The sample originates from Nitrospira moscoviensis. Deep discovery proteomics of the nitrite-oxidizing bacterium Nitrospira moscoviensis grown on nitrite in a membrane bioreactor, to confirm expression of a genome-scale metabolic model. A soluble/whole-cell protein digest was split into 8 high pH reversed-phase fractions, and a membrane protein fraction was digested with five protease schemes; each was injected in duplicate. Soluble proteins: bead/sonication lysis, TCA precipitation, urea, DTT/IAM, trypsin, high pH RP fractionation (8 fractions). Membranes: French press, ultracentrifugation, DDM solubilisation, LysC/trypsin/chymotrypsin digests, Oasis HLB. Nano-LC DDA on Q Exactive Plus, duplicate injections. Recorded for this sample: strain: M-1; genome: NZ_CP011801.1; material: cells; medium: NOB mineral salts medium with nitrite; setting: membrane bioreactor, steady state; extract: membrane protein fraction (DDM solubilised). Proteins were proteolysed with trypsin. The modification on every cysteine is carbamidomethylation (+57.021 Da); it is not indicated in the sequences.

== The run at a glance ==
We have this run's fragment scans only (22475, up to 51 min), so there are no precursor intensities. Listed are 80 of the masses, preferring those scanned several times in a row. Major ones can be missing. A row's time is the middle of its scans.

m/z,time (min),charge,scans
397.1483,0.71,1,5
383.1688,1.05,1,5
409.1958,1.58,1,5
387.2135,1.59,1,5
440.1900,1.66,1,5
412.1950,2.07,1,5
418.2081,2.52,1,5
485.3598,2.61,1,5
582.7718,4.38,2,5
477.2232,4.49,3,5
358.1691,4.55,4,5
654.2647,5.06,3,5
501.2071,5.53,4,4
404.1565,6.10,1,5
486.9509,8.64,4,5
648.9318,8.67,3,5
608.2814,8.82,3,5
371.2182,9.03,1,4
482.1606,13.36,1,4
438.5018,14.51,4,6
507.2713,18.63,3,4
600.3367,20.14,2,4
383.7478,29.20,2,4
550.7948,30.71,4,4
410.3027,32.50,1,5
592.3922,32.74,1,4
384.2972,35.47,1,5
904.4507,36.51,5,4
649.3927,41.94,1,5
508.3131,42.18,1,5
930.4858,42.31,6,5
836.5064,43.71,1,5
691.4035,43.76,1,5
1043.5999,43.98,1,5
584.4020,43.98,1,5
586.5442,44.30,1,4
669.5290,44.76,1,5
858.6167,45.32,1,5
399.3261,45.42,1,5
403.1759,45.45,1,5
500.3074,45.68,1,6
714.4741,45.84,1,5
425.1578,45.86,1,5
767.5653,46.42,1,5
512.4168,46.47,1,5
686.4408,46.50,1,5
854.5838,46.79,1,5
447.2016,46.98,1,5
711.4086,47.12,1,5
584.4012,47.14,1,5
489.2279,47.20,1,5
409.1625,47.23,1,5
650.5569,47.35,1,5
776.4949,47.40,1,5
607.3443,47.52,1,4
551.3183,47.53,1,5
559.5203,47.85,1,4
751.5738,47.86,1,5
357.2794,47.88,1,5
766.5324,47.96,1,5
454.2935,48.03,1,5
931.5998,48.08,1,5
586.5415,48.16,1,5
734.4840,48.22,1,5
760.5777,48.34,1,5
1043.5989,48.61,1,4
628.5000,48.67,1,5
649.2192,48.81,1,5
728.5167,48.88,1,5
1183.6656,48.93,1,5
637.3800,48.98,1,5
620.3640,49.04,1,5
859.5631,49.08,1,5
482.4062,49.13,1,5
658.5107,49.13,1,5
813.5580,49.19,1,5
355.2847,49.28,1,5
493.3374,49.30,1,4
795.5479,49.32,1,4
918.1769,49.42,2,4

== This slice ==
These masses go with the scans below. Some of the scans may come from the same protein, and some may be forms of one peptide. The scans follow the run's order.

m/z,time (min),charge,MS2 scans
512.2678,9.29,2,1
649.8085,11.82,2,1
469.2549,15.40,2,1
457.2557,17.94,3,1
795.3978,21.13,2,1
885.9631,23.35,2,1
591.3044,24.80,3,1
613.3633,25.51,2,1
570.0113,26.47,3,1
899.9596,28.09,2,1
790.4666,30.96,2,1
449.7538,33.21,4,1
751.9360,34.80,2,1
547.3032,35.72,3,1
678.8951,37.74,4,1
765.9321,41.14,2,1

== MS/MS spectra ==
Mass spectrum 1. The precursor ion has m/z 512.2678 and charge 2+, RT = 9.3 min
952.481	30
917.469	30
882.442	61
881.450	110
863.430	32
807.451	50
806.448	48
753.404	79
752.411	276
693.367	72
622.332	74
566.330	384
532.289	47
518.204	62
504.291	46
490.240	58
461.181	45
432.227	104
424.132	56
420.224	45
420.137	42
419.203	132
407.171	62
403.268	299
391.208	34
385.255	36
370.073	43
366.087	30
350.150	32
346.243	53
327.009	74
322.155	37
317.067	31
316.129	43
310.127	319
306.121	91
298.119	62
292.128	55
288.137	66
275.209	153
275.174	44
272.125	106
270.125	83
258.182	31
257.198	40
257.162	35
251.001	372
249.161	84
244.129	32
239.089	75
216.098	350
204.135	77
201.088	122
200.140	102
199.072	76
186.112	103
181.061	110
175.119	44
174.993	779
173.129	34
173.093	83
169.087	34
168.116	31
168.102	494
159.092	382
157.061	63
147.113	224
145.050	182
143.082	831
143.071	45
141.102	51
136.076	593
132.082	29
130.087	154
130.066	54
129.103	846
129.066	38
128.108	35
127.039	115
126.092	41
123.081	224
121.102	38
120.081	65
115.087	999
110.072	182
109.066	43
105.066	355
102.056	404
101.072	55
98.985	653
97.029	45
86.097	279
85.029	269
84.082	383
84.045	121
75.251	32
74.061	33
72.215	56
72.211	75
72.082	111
Fragment matches: {"y1 +K": 147.11, "y2 +K": 275.21, "y3 +A": 346.24, "y4 +G": 403.27, "y5 +Y": 566.33, "y6 +W": 752.41, "y7 +E": 881.45, "y8 +A": 952.48, "b2 +AA": 143.08, "b3 +E": 272.13, "y1-H2O": 129.10, "y1-NH3": 130.09, "y2-H2O": 257.20, "y2-NH3": 258.18, "y4-H2O": 385.26, "y7-H2O^2": 432.23, "a2": 115.09, "a3": 244.13, "int(GAK)": 257.16, "int(YGA)": 292.13, "int(WYG)": 407.17, "int(YGAK)": 420.22, "imm E-H2O": 84.05, "imm K-NH3": 84.08, "imm E": 102.06, "imm Y": 136.08, "imm W": 159.09}
Peptide: AAEWYGAKK, probability 0.99

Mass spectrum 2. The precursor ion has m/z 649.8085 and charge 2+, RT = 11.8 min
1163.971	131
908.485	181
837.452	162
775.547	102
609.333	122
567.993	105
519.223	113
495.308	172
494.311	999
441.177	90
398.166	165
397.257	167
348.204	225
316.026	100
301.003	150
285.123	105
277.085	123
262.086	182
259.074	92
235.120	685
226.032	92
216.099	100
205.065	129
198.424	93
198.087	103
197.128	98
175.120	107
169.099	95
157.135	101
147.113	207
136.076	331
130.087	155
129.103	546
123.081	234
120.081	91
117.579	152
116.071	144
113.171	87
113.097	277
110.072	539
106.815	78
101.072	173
Fragment matches: {"y1 +K": 147.11, "y3 +HI": 397.26, "y4 +P": 494.31, "y5 +D": 609.33, "y7 +LD": 837.45, "y8 +A": 908.49, "b3 +GGM(ox)": 262.09, "y1-H2O": 129.10, "y1-NH3": 130.09, "b3-CH4SO": 198.09, "b5-CH4SO": 398.17, "int(PHI)": 348.20, "imm H": 110.07}
Peptide: GGM(ox)EALDDPHIK, probability 0.99

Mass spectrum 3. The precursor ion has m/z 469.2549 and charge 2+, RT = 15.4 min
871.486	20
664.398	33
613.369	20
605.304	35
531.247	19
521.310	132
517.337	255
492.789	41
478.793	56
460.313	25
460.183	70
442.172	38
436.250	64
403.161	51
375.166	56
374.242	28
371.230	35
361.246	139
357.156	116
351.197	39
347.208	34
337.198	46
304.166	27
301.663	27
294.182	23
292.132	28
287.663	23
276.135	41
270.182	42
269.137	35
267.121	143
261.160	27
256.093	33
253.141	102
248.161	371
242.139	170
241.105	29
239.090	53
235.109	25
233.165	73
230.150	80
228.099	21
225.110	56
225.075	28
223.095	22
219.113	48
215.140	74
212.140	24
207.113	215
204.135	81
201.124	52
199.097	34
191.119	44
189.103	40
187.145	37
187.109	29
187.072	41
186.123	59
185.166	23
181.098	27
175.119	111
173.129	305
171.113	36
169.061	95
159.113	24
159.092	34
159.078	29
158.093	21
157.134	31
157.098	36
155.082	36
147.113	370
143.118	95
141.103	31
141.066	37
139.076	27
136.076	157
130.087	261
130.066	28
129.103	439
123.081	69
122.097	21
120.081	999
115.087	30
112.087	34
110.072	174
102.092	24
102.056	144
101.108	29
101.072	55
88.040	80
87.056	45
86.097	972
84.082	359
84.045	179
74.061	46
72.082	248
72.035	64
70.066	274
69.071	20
Fragment matches: {"y1 +K": 147.11, "y2 +T": 248.16, "y3 +I": 361.25, "y4 +V": 460.31, "y5 +G": 517.34, "y6 +F": 664.40, "b2 +EG": 187.07, "y1-H2O": 129.10, "y1-NH3": 130.09, "y2-H2O": 230.15, "b2-H2O": 169.06, "b3-H2O": 256.09, "b4-H2O": 403.16, "b5-H2O": 460.18, "a1": 102.06, "a2": 159.08, "int(GV)": 157.10, "int(IT-CO)": 187.15, "int(SF-CO)": 207.11, "int(IT)": 215.14, "int(SF)": 235.11, "int(GVI)": 270.18, "int(GSF)": 292.13, "int(FGV)": 304.17, "int(GVIT)": 371.23, "imm V": 72.08, "imm T": 74.06, "imm E-H2O": 84.05, "imm K-NH3": 84.08, "imm L/I": 86.10, "imm K": 101.11, "imm F": 120.08}
Peptide: EGSFGVITK, probability 0.99

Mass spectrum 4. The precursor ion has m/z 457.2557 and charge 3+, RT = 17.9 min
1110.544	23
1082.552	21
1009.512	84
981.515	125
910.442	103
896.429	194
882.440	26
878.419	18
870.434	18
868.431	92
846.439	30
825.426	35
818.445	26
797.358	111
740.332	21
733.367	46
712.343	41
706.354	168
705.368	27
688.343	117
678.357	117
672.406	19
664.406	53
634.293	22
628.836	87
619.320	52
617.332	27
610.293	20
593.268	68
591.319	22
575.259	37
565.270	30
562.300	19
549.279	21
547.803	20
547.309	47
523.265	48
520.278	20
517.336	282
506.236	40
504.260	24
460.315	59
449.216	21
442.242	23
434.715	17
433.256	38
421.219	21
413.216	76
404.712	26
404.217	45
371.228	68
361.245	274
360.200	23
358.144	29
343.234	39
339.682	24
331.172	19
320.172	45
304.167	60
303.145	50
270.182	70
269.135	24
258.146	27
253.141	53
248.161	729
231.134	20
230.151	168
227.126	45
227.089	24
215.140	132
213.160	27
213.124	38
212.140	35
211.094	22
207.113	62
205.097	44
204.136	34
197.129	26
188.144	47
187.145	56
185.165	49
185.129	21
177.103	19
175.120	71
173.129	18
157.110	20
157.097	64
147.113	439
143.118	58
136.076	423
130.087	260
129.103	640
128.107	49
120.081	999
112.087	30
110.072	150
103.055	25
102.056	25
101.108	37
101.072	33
Against scan 3, the neutral mass is about 432.25 Da heavier. Recurring here: that scan's y1, y2, y3, y4, y5 and y6. Moved by the same mass: that scan's b2 to 619.32 (b5 here).
Fragment matches: {"y1 +K": 147.11, "y2 +T": 248.16, "y3 +I": 361.25, "y4 +V": 460.32, "y5 +G": 517.34, "y6 +F": 664.41, "y10^2": 547.31, "y11^2 +Y": 628.84, "b3 +LYR": 433.26, "b4 +E": 562.30, "b5 +G": 619.32, "b6 +S": 706.35, "b8 +FG": 910.44, "b9 +V": 1009.51, "y1-H2O": 129.10, "y1-NH3": 130.09, "y2-H2O": 230.15, "y2-NH3": 231.13, "y3-H2O": 343.23, "b6-H2O": 688.34, "a6": 678.36, "a9": 981.52, "int(GV)": 157.10, "int(FG-CO)": 177.10, "int(VI-CO)": 185.17, "int(IT-CO)": 187.15, "int(IT-H2O)": 197.13, "int(FG)": 205.10, "int(VI)": 213.16, "int(IT)": 215.14, "int(GVI)": 270.18, "int(FGV)": 304.17, "int(YR)": 320.17, "int(GVIT)": 371.23, "int(YRE)": 449.22, "int(YREG)": 506.24, "imm K": 101.11, "imm E": 102.06, "imm R-NH3": 112.09, "imm F": 120.08, "imm Y": 136.08}
Peptide: LYREGSFGVITK, probability 0.99

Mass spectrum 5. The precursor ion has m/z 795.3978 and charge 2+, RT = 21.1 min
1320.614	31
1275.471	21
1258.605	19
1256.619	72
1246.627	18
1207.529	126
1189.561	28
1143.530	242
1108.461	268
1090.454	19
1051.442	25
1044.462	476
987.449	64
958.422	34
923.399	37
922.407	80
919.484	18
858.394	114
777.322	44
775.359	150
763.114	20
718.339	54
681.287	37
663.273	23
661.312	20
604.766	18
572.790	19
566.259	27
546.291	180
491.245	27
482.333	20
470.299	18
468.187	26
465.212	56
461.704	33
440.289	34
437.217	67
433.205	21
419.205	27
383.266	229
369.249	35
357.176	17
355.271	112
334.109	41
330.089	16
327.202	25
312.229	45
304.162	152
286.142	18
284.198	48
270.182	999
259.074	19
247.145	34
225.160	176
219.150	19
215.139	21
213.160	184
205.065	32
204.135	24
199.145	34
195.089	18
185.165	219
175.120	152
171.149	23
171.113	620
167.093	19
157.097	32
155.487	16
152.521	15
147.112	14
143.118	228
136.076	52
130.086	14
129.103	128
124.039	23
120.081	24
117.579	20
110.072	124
Fragment matches: {"y1 +R": 175.12, "y2 +E": 304.16, "y3 +E": 433.21, "y4 +L": 546.29, "y5 +D": 661.31, "y6 +G": 718.34, "y7 +G": 775.36, "y8^2 +M(ox)": 461.70, "y9 +E": 1051.44, "y10 +G": 1108.46, "y11 +V": 1207.53, "y12 +I": 1320.61, "b2 +AV": 171.11, "b3 +V": 270.18, "b4 +I": 383.27, "b5 +V": 482.33, "y8-CH4SO": 858.39, "y10-CH4SO": 1044.46, "y10-H2O": 1090.45, "y11-CH4SO": 1143.53, "y12-CH4SO": 1256.62, "a2": 143.12, "a4": 355.27, "int(VG-CO)": 129.10, "int(VG)": 157.10, "int(VV-CO)": 171.15, "int(VI-CO)": 185.17, "int(VV)": 199.15, "int(M(ox)G)": 205.07, "int(VI)": 213.16, "int(VGE)": 286.14, "int(VVI)": 312.23, "int(GEM(ox))": 334.11, "int(VIVG)": 369.25}
Peptide: AVVIVGEM(ox)GGDLEER, probability 0.99

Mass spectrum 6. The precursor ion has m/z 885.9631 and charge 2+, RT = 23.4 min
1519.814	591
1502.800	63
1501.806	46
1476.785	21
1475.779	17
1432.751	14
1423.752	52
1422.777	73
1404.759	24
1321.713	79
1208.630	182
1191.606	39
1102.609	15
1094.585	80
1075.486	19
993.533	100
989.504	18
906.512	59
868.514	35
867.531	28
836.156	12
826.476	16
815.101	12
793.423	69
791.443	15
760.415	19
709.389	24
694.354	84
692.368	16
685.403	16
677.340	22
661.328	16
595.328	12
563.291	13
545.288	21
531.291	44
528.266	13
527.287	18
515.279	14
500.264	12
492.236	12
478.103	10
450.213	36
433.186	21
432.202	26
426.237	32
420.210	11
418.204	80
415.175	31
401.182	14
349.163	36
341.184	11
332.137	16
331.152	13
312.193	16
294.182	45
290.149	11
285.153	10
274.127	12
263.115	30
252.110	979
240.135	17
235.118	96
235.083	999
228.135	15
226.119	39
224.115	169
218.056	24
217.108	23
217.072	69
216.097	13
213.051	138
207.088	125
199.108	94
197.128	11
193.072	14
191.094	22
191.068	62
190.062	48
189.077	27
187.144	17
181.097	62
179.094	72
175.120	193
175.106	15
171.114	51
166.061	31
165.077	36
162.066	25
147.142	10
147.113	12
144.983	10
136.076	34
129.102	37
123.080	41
Fragment matches: {"y1 +R": 175.12, "y2 +D": 290.15, "y4 +GA": 418.20, "y5 +I": 531.29, "y6 +Y": 694.35, "y7 +V": 793.42, "y8 +L": 906.51, "y9 +S": 993.53, "y10 +T": 1094.59, "y11 +N": 1208.63, "y12 +I": 1321.71, "y13 +T": 1422.78, "y14 +P": 1519.81, "y14^2": 760.42, "b2 +NH": 252.11, "b3 +P": 349.16, "b4 +T": 450.21, "b5 +I": 563.29, "b6 +N": 677.34, "y4-NH3": 401.18, "y11-NH3": 1191.61, "y13-H2O": 1404.76, "y14-H2O": 1501.81, "y14-NH3": 1502.80, "b2-NH3": 235.08, "b3-H2O": 331.15, "b3-NH3": 332.14, "b4-H2O": 432.20, "b4-NH3": 433.19, "b5-H2O": 545.29, "a2": 224.12, "int(IG)": 171.11, "int(PT-H2O)": 181.10, "int(PT)": 199.11, "int(NT)": 216.10, "int(IN)": 228.14, "int(HP)": 235.12, "int(PTI-H2O)": 294.18, "int(PTI)": 312.19, "int(PTIN)": 426.24, "int(PTINT)": 527.29, "imm Y": 136.08}
Peptide: NHPTINTSLVYIGADR, probability 0.99

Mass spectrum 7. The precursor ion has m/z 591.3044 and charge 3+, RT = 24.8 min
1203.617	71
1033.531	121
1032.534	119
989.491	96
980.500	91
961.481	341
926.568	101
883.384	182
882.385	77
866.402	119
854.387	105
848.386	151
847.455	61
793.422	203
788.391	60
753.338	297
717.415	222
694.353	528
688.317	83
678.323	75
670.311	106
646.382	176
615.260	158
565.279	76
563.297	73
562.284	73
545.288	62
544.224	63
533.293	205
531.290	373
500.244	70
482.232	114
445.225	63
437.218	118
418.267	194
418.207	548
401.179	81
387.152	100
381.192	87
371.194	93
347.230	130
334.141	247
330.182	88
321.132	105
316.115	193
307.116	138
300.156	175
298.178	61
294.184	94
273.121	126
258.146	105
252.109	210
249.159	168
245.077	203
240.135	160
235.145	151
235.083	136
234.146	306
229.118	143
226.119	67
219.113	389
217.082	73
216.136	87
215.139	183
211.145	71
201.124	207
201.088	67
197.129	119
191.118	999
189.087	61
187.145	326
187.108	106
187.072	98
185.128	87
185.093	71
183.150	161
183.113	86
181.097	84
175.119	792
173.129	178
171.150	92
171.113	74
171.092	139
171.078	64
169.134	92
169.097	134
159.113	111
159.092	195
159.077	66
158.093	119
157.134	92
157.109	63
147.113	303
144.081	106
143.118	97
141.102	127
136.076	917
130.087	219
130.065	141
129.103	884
Relative to scan 6, this peptide measures about 0.98 Da heavier. Recurring here: scan 6's b2, b5, y1, y4, y5, y6 and y7. Shifted by that mass: that scan's b6 to 678.32.
Fragment matches: {"y1 +R": 175.12, "y3^2 +AD": 181.10, "y4 +G": 418.21, "y5 +I": 531.29, "y6 +Y": 694.35, "y7 +V": 793.42, "b2 +NH": 252.11, "b5 +PTI": 563.30, "b6 +N(deam)": 678.32, "b8 +TS": 866.40, "y1-H2O": 157.11, "y1-NH3": 158.09, "y2-NH3": 273.12, "y4-NH3": 401.18, "b2-NH3": 235.08, "b5-H2O": 545.29, "b8-H2O": 848.39, "b9-H2O": 961.48, "imm Y": 136.08}
Peptide: NHPTIN(deam)TSLVYIGADR, probability 0.99

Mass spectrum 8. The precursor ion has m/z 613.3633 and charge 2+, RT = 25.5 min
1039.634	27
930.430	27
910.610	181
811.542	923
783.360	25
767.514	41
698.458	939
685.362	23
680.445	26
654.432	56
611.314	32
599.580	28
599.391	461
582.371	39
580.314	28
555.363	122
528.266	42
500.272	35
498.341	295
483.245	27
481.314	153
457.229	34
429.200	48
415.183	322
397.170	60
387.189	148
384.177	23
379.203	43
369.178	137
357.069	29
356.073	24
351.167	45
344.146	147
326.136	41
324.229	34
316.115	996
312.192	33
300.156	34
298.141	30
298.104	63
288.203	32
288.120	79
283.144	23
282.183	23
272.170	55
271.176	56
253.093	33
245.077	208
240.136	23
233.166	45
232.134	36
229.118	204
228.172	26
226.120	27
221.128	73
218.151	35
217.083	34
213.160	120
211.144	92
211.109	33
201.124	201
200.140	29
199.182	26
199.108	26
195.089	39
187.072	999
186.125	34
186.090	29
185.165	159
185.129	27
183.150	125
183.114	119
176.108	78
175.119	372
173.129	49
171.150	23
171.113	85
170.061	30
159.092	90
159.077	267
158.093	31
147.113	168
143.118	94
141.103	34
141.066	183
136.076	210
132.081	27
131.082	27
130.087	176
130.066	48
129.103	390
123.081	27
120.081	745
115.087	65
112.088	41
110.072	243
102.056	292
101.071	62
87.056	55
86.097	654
Fragment matches: {"y1 +R": 175.12, "y2 +I": 288.20, "y4 +PL": 498.34, "y5 +T": 599.39, "y6 +V": 698.46, "y7 +I": 811.54, "y8 +V": 910.61, "b2 +AD": 187.07, "b3 +E": 316.12, "b4 +V": 415.18, "b5 +I": 528.27, "y1-NH3": 158.09, "y2-NH3": 271.18, "y4-NH3": 481.31, "y6-H2O": 680.45, "b3-H2O": 298.10, "b4-H2O": 397.17, "a2": 159.08, "a3": 288.12, "a4": 387.19, "a5": 500.27, "int(TP-CO)": 171.11, "int(VT-CO)": 173.13, "int(VT-H2O)": 183.11, "int(PL-CO)": 183.15, "int(VI-CO)": 185.17, "int(TP)": 199.11, "int(VT)": 201.12, "int(EV-H2O)": 211.11, "int(PL)": 211.14, "int(VI)": 213.16, "int(DE-CO)": 217.08, "int(EV)": 229.12, "int(DE)": 245.08, "int(TPL)": 312.19, "int(PLI)": 324.23, "int(DEV-H2O)": 326.14, "int(DEV)": 344.15, "int(DEVI)": 457.23, "imm L/I": 86.10, "imm E": 102.06, "imm R-NH3": 112.09}
Peptide: ADEVIVTPLIR, probability 0.99

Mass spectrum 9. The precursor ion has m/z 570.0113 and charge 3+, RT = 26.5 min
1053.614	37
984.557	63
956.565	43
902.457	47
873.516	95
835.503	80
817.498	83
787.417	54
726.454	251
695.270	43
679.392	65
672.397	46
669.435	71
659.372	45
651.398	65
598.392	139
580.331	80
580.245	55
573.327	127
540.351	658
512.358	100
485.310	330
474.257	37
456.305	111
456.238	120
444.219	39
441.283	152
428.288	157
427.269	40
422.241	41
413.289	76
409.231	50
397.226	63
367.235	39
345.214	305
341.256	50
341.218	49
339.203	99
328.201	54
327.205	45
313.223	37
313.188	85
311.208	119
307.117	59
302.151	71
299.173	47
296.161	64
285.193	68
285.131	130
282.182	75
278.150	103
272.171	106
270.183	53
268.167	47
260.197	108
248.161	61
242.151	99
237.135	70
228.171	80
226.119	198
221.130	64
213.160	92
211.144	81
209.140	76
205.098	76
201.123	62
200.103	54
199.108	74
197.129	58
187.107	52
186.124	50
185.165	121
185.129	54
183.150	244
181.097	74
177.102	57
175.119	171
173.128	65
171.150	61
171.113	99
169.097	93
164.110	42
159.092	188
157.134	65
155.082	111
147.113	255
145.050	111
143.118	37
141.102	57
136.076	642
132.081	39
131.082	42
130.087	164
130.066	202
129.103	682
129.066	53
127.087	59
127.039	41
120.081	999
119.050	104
Fragment matches: {"y1 +K": 147.11, "y2 +I": 260.20, "y4 +PA": 428.29, "y5 +G": 485.31, "y6 +L": 598.39, "y7 +A": 669.44, "y8 +G": 726.45, "y9 +F": 873.52, "b4": 328.20, "b5 +I": 441.28, "b6 +V": 540.35, "b9 +PPT": 835.50, "y1-H2O": 129.10, "y1-NH3": 130.09, "y3-H2O": 313.22, "y10-H2O": 956.57, "y11-H2O": 1053.61, "b9-H2O": 817.50, "a5": 413.29, "a6": 512.36, "int(AGA)": 200.10, "int(GPA)": 226.12, "int(GAI)": 242.15, "int(LGP)": 268.17, "int(PPT-H2O)": 278.15, "int(PAI)": 282.18, "int(PPT)": 296.16, "int(GALG)": 299.17, "int(AGAI)": 313.19, "int(ALGP)": 339.20, "int(GAIV)": 341.22, "imm F": 120.08}
Peptide: KAGAIVPPTFGALGPAIK, probability 0.99

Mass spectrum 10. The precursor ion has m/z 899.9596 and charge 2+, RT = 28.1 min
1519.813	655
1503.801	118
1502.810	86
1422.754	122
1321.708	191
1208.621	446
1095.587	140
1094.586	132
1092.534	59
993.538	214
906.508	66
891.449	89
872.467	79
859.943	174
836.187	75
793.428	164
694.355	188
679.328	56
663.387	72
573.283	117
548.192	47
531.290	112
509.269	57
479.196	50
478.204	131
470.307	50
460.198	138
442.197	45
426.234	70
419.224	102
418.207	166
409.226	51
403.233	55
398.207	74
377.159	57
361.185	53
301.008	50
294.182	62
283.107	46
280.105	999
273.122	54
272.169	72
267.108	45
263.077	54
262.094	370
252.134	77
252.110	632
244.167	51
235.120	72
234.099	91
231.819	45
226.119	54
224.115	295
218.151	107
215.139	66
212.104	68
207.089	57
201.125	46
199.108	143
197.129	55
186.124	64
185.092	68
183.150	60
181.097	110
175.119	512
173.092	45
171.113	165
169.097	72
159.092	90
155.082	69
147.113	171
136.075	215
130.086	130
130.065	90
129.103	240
Relative to scan 6, this peptide measures about 27.99 Da heavier. Recurring here: scan 6's y7, y8, y9, y10, y11, y12, y13 and y14. Moved by the same mass: scan 6's b2 to 280.11, b3 to 377.16, b4 to 478.20.
Fragment matches: {"y1 +R": 175.12, "y3 +AD": 361.19, "y4 +G": 418.21, "y5 +I": 531.29, "y6 +Y": 694.36, "y7 +V": 793.43, "y8 +L": 906.51, "y9 +S": 993.54, "y10 +T": 1094.59, "y11 +N": 1208.62, "y12 +I": 1321.71, "y13 +T": 1422.75, "y14 +P": 1519.81, "b2 +(fo)-NH": 280.11, "b3 +P": 377.16, "b4 +T": 478.20, "y2-NH3": 273.12, "y14-NH3": 1502.81, "b2-H2O": 262.09, "b2-NH3": 263.08, "b4-H2O": 460.20, "b5-H2O": 573.28, "a2": 252.11, "parent-NH3^2": 891.45, "int(IG)": 171.11, "int(PT-H2O)": 181.10, "int(TI-H2O)": 197.13, "int(PT)": 199.11, "int(SL)": 201.13, "int(TI)": 215.14, "int(HP)": 235.12, "int(PTIN)": 426.23, "imm Y": 136.08, "y10+i": 1095.59, "y14-NH3+i": 1503.80}
Peptide: (fo)-NHPTINTSLVYIGADR, probability 0.90

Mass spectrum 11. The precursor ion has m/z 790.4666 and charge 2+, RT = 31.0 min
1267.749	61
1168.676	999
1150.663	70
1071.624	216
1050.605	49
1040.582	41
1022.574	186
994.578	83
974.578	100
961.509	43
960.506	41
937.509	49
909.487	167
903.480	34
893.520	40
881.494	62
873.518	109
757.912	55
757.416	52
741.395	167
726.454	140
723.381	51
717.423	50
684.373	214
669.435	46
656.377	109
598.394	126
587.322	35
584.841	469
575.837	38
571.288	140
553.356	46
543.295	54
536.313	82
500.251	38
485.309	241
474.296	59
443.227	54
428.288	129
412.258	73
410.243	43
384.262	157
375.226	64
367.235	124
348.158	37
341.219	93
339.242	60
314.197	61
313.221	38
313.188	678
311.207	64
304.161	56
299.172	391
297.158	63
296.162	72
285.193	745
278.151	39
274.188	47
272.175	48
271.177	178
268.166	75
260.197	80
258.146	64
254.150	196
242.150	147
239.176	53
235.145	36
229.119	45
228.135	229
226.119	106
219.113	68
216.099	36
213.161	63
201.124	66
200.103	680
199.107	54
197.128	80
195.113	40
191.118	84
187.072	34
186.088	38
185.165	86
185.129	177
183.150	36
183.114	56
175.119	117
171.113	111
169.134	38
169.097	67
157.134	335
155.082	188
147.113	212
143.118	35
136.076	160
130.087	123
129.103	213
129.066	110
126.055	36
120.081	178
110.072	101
Against scan 9, this peptide measures about 128.09 Da lighter. Recurring here: scan 9's y1, y2, y4, y5, y6, y7, y8 and y9. Moved by the same mass: scan 9's b4 to 200.10 (b3 here), b5 to 313.19 (b4 here), b6 to 412.26 (b5 here).
Fragment matches: {"y1 +K": 147.11, "y2 +I": 260.20, "y4 +PA": 428.29, "y5 +G": 485.31, "y6 +L": 598.39, "y7 +A": 669.44, "y8 +G": 726.45, "y9 +F": 873.52, "y10 +T": 974.58, "y11 +P": 1071.62, "y11^2": 536.31, "y12 +P": 1168.68, "y12^2": 584.84, "y13 +V": 1267.75, "b2 +AG": 129.07, "b3 +A": 200.10, "b4 +I": 313.19, "b5 +V": 412.26, "y1-H2O": 129.10, "y1-NH3": 130.09, "y12-H2O": 1150.66, "y12-H2O^2": 575.84, "a4": 285.19, "a5": 384.26, "int(GPA)": 226.12, "int(GAI)": 242.15, "int(LGP)": 268.17, "int(PPT-H2O)": 278.15, "int(PPT)": 296.16, "int(GALG)": 299.17, "int(GAIV)": 341.22, "int(PPTF)": 443.23, "int(PPTFG)": 500.25, "int(PPTFGA)": 571.29, "int(PTFGAL)": 587.32, "imm F": 120.08}
Peptide: AGAIVPPTFGALGPAIK, probability 0.99
Another precursor seems to contribute: ALEEPIRQIVANAGGEGSVVVEK/3 at m/z 789.10, with b2 185.13, y3 375.23, y4 474.30, y9 903.48, b8 937.51, y10 960.51

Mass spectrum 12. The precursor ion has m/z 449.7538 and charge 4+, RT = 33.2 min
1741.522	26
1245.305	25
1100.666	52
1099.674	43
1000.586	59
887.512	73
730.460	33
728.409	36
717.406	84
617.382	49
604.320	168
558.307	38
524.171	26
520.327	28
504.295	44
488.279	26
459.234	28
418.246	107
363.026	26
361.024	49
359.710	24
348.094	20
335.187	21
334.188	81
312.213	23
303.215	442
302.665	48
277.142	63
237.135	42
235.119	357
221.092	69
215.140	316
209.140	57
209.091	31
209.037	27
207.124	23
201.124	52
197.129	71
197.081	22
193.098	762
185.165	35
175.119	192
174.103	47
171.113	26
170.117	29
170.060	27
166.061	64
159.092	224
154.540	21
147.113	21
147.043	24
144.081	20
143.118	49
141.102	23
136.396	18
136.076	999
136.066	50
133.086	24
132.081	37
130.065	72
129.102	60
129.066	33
Fragment matches: {"y1 +R": 175.12, "y2 +K": 303.22, "y3 +D": 418.25, "y4 +W": 604.32, "y4^2": 302.67, "y5 +L": 717.41, "y7 +GL": 887.51, "y9 +VI": 1099.67, "b2 +GY": 221.09, "a2": 193.10, "int(IG-CO)": 143.12, "int(IG)": 171.11, "int(PH-CO)": 207.12, "int(HV-CO)": 209.14, "int(PH)": 235.12, "int(HV)": 237.14, "int(PHV)": 334.19, "int(PHVIG)": 504.30, "int(PHVIGL)": 617.38, "imm Y": 136.08, "imm W": 159.09}
Peptide: GYEIPHVIGLLWDKR, probability 0.99

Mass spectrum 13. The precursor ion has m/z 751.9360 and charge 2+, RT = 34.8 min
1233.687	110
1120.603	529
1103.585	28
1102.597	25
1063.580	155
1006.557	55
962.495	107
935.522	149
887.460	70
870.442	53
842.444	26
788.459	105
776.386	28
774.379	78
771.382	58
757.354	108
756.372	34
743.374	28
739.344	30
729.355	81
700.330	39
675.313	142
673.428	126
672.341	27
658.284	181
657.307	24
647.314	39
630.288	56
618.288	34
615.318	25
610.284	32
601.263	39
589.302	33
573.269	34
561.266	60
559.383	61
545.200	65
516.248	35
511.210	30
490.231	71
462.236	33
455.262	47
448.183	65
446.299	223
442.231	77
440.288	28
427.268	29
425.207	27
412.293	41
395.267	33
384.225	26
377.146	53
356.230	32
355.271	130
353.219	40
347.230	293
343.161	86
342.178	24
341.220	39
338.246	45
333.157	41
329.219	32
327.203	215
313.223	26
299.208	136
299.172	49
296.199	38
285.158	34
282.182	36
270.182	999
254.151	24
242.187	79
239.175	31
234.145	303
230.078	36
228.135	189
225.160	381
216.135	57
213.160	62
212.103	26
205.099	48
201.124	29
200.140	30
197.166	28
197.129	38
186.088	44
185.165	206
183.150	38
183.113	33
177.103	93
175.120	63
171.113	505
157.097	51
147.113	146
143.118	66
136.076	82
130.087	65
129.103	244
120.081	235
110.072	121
Fragment matches: {"y1 +K": 147.11, "y2 +S": 234.15, "y3 +L": 347.23, "y4 +V": 446.30, "y5 +L": 559.38, "y6 +N": 673.43, "y7 +D": 788.46, "y8 +F": 935.52, "y9 +A": 1006.56, "y10 +G": 1063.58, "y11 +G": 1120.60, "y12 +I": 1233.69, "b2 +LG": 171.11, "b3 +V": 270.18, "b5 +IG": 440.29, "y1-H2O": 129.10, "y1-NH3": 130.09, "y2-H2O": 216.14, "y3-H2O": 329.22, "y11-H2O": 1102.60, "y11-NH3": 1103.59, "a2": 143.12, "a3": 242.19, "a5": 412.29, "int(GV)": 157.10, "int(LS-H2O)": 183.11, "int(VI-CO)": 185.17, "int(GGA)": 186.09, "int(NL-CO)": 200.14, "int(LS)": 201.12, "int(VI)": 213.16, "int(NL)": 228.14, "int(DN)": 230.08, "int(IGGA)": 299.17, "int(NLV)": 327.20, "int(GGAF)": 333.16, "int(DNL)": 343.16, "int(FDN)": 377.15, "int(DNLV)": 442.23, "int(AFDN)": 448.18, "int(FDNL)": 490.23, "imm F": 120.08}
Peptide: LGVIGGAFDNLVLSK, probability 0.99

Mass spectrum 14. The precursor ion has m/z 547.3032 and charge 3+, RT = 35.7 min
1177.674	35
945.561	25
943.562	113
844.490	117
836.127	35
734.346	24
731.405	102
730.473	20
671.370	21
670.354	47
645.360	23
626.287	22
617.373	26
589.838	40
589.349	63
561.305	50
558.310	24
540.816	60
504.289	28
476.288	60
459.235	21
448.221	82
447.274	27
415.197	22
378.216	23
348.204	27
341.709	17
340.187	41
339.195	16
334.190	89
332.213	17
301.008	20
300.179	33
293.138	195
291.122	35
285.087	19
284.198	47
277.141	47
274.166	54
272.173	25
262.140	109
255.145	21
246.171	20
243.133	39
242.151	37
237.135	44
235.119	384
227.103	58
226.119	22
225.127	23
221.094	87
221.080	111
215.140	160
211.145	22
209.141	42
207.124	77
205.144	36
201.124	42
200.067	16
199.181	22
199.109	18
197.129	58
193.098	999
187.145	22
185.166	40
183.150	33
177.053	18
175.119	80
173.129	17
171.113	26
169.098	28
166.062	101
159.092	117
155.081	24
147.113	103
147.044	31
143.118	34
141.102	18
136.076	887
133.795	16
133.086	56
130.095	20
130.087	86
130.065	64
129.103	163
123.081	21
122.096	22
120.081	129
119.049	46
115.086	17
Compared with scan 12, the neutral mass is about 156.10 Da lighter. The peaks in common include that scan's b2. Shifted by that mass: scan 12's y2 to 147.11 (y1 here), y3 to 262.14 (y2 here), y4 to 448.22 (y3 here), y5 to 561.31 (y4 here), y7 to 731.41 (y6 here).
Fragment matches: {"y1 +K": 147.11, "y2 +D": 262.14, "y3 +W": 448.22, "y4 +L": 561.31, "y6 +GL": 731.41, "y7 +I": 844.49, "y8 +V": 943.56, "y9^2 +H": 540.82, "y10 +P": 1177.67, "y10^2": 589.35, "b2 +GY": 221.09, "y1-H2O": 129.10, "y1-NH3": 130.09, "a2": 193.10, "int(IG-CO)": 143.12, "int(IG)": 171.11, "int(IP-CO)": 183.15, "int(PH-CO)": 207.12, "int(HV-CO)": 209.14, "int(IP)": 211.15, "int(EI-CO)": 215.14, "int(PH)": 235.12, "int(HV)": 237.14, "int(EI)": 243.13, "int(IGL)": 284.20, "int(PHV)": 334.19, "int(EIP)": 340.19, "int(IPH)": 348.20, "int(LWD)": 415.20, "int(IPHV)": 447.27, "imm Y": 136.08, "imm W": 159.09}
Peptide: GYEIPHVIGLLWDK, probability 0.99

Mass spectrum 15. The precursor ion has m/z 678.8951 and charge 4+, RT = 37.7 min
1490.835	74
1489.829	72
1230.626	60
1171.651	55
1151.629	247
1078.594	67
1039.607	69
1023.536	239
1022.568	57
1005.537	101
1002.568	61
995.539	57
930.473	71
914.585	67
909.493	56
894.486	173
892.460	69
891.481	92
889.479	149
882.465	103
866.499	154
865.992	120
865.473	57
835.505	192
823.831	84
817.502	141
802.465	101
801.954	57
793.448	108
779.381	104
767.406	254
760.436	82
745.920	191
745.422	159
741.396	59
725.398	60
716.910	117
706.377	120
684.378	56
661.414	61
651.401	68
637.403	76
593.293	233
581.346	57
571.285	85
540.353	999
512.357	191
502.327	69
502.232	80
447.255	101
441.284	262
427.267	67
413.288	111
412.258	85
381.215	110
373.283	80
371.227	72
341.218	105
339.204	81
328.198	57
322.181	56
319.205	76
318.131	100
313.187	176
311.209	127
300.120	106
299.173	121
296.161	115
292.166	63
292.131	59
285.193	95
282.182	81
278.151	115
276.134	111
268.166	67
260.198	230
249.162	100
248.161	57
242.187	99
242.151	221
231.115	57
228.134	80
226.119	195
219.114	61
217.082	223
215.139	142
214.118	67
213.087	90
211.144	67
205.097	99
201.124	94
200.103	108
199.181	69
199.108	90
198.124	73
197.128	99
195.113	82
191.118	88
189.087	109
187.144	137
Relative to scan 9, this peptide measures about 1004.54 Da heavier. Shared peaks include scan 9's b4, b5, b6, b9 and y2. Moved by the same mass: that scan's y1 to 1151.63 (y9 here), y5 to 1489.83 (y13 here).
Fragment matches: {"y2 +LK": 260.20, "y3 +L": 373.28, "y3^2": 187.14, "y4 +E": 502.33, "y6 +YQ": 793.45, "y7 +T": 894.49, "y8 +E": 1023.54, "y9 +K": 1151.63, "y12^2 +PAI": 716.91, "y13 +G": 1489.83, "y13^2": 745.42, "y14^2 +L": 801.95, "y16^2 +GA": 865.99, "b4": 328.20, "b5 +I": 441.28, "b6 +V": 540.35, "b7 +P": 637.40, "b7^2": 319.21, "b9 +PT": 835.51, "b11 +FG": 1039.61, "y2-H2O": 242.19, "y8-H2O": 1005.54, "y20-NH3^2": 1078.59, "b9-H2O": 817.50, "b11-NH3": 1022.57, "a5": 413.29, "a6": 512.36, "int(AGA)": 200.10, "int(GPA)": 226.12, "int(GAI)": 242.15, "int(LGP)": 268.17, "int(FGA)": 276.13, "int(PPT-H2O)": 278.15, "int(PAI)": 282.18, "int(PPT)": 296.16, "int(GALG)": 299.17, "int(AGAI)": 313.19, "int(ALGP)": 339.20, "int(GAIV)": 341.22, "int(PPTFGA)": 571.29, "y13^2+i": 745.92, "y16^2+i": 866.50, "y13+i": 1490.84}
Peptide: KAGAIVPPTFGALGPAIKETYQELLK, probability 0.90

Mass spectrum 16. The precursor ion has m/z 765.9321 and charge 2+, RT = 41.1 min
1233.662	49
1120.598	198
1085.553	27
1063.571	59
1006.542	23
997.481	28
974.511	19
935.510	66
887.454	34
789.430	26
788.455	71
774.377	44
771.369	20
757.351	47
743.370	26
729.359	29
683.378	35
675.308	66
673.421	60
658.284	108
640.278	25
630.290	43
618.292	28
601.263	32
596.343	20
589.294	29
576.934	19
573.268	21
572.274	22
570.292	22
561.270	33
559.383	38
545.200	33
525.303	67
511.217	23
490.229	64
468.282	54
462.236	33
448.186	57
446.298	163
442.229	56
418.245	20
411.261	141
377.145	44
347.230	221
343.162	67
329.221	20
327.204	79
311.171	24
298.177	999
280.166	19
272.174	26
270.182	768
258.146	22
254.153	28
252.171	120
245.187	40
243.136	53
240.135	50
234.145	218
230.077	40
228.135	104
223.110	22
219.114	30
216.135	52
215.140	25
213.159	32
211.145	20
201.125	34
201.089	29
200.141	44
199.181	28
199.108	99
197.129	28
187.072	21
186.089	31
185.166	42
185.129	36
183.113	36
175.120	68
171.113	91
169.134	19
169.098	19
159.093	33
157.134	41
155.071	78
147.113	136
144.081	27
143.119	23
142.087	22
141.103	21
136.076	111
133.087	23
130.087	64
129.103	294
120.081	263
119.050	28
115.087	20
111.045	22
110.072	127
Against scan 13, the neutral mass is about 27.99 Da heavier. The peaks in common include scan 13's y3, y4, y5, y6, y7, y8, y10 and y11. Shifted by that mass: scan 13's b2 to 199.11, b3 to 298.18, b5 to 468.28.
Fragment matches: {"y1 +K": 147.11, "y2 +S": 234.15, "y3 +L": 347.23, "y4 +V": 446.30, "y5 +L": 559.38, "y6 +N": 673.42, "y7 +D": 788.46, "y8 +F": 935.51, "y10 +GA": 1063.57, "y11 +G": 1120.60, "b1 +(fo)-L": 142.09, "b2 +G": 199.11, "b3 +V": 298.18, "b4 +I": 411.26, "b5 +G": 468.28, "b6 +G": 525.30, "b7 +A": 596.34, "b11": 1085.55, "y1-H2O": 129.10, "y1-NH3": 130.09, "y2-H2O": 216.14, "y3-H2O": 329.22, "b3-H2O": 280.17, "a2": 171.11, "a3": 270.18, "int(LS-H2O)": 183.11, "int(VI-CO)": 185.17, "int(GGA)": 186.09, "int(NL-CO)": 200.14, "int(LS)": 201.13, "int(VI)": 213.16, "int(AF)": 219.11, "int(NL)": 228.14, "int(DN)": 230.08, "int(NLV)": 327.20, "int(DNL)": 343.16, "int(FDN)": 377.15, "int(DNLV)": 442.23, "int(AFDN)": 448.19, "int(FDNL)": 490.23, "imm F": 120.08}
Peptide: (fo)-LGVIGGAFDNLVLSK, probability 0.90

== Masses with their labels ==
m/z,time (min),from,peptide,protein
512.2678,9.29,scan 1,AAEWYGAKK,aclA
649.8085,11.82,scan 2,GGM(ox)EALDDPHIK,aclA
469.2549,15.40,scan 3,EGSFGVITK,aclA
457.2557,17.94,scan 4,LYREGSFGVITK,aclA
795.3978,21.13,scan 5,AVVIVGEM(ox)GGDLEER,aclA
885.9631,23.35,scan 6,NHPTINTSLVYIGADR,aclA
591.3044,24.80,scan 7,NHPTIN(deam)TSLVYIGADR,aclA
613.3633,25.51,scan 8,ADEVIVTPLIR,aclA
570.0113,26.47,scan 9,KAGAIVPPTFGALGPAIK,aclA
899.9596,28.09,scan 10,(fo)-NHPTINTSLVYIGADR,aclA
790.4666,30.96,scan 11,AGAIVPPTFGALGPAIK,aclA
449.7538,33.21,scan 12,GYEIPHVIGLLWDKR,aclA
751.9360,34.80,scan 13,LGVIGGAFDNLVLSK,aclA
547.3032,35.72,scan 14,GYEIPHVIGLLWDK,aclA
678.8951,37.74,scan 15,KAGAIVPPTFGALGPAIKETYQELLK,aclA
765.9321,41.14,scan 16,(fo)-LGVIGGAFDNLVLSK,aclA

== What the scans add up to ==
- Scans 1, 2, 3, 4, 5, 6, 7, 8, 9, 10, 11, 12, 13, 14, 15 and 16: 13 peptides of ATP citrate lyase, alpha subunit (aclA, A0A0K2G940). These scans cover residues 75-90, 94-105, 149-175, 225-248, 295-320, 346-356 and 381-395 of its 606 residues.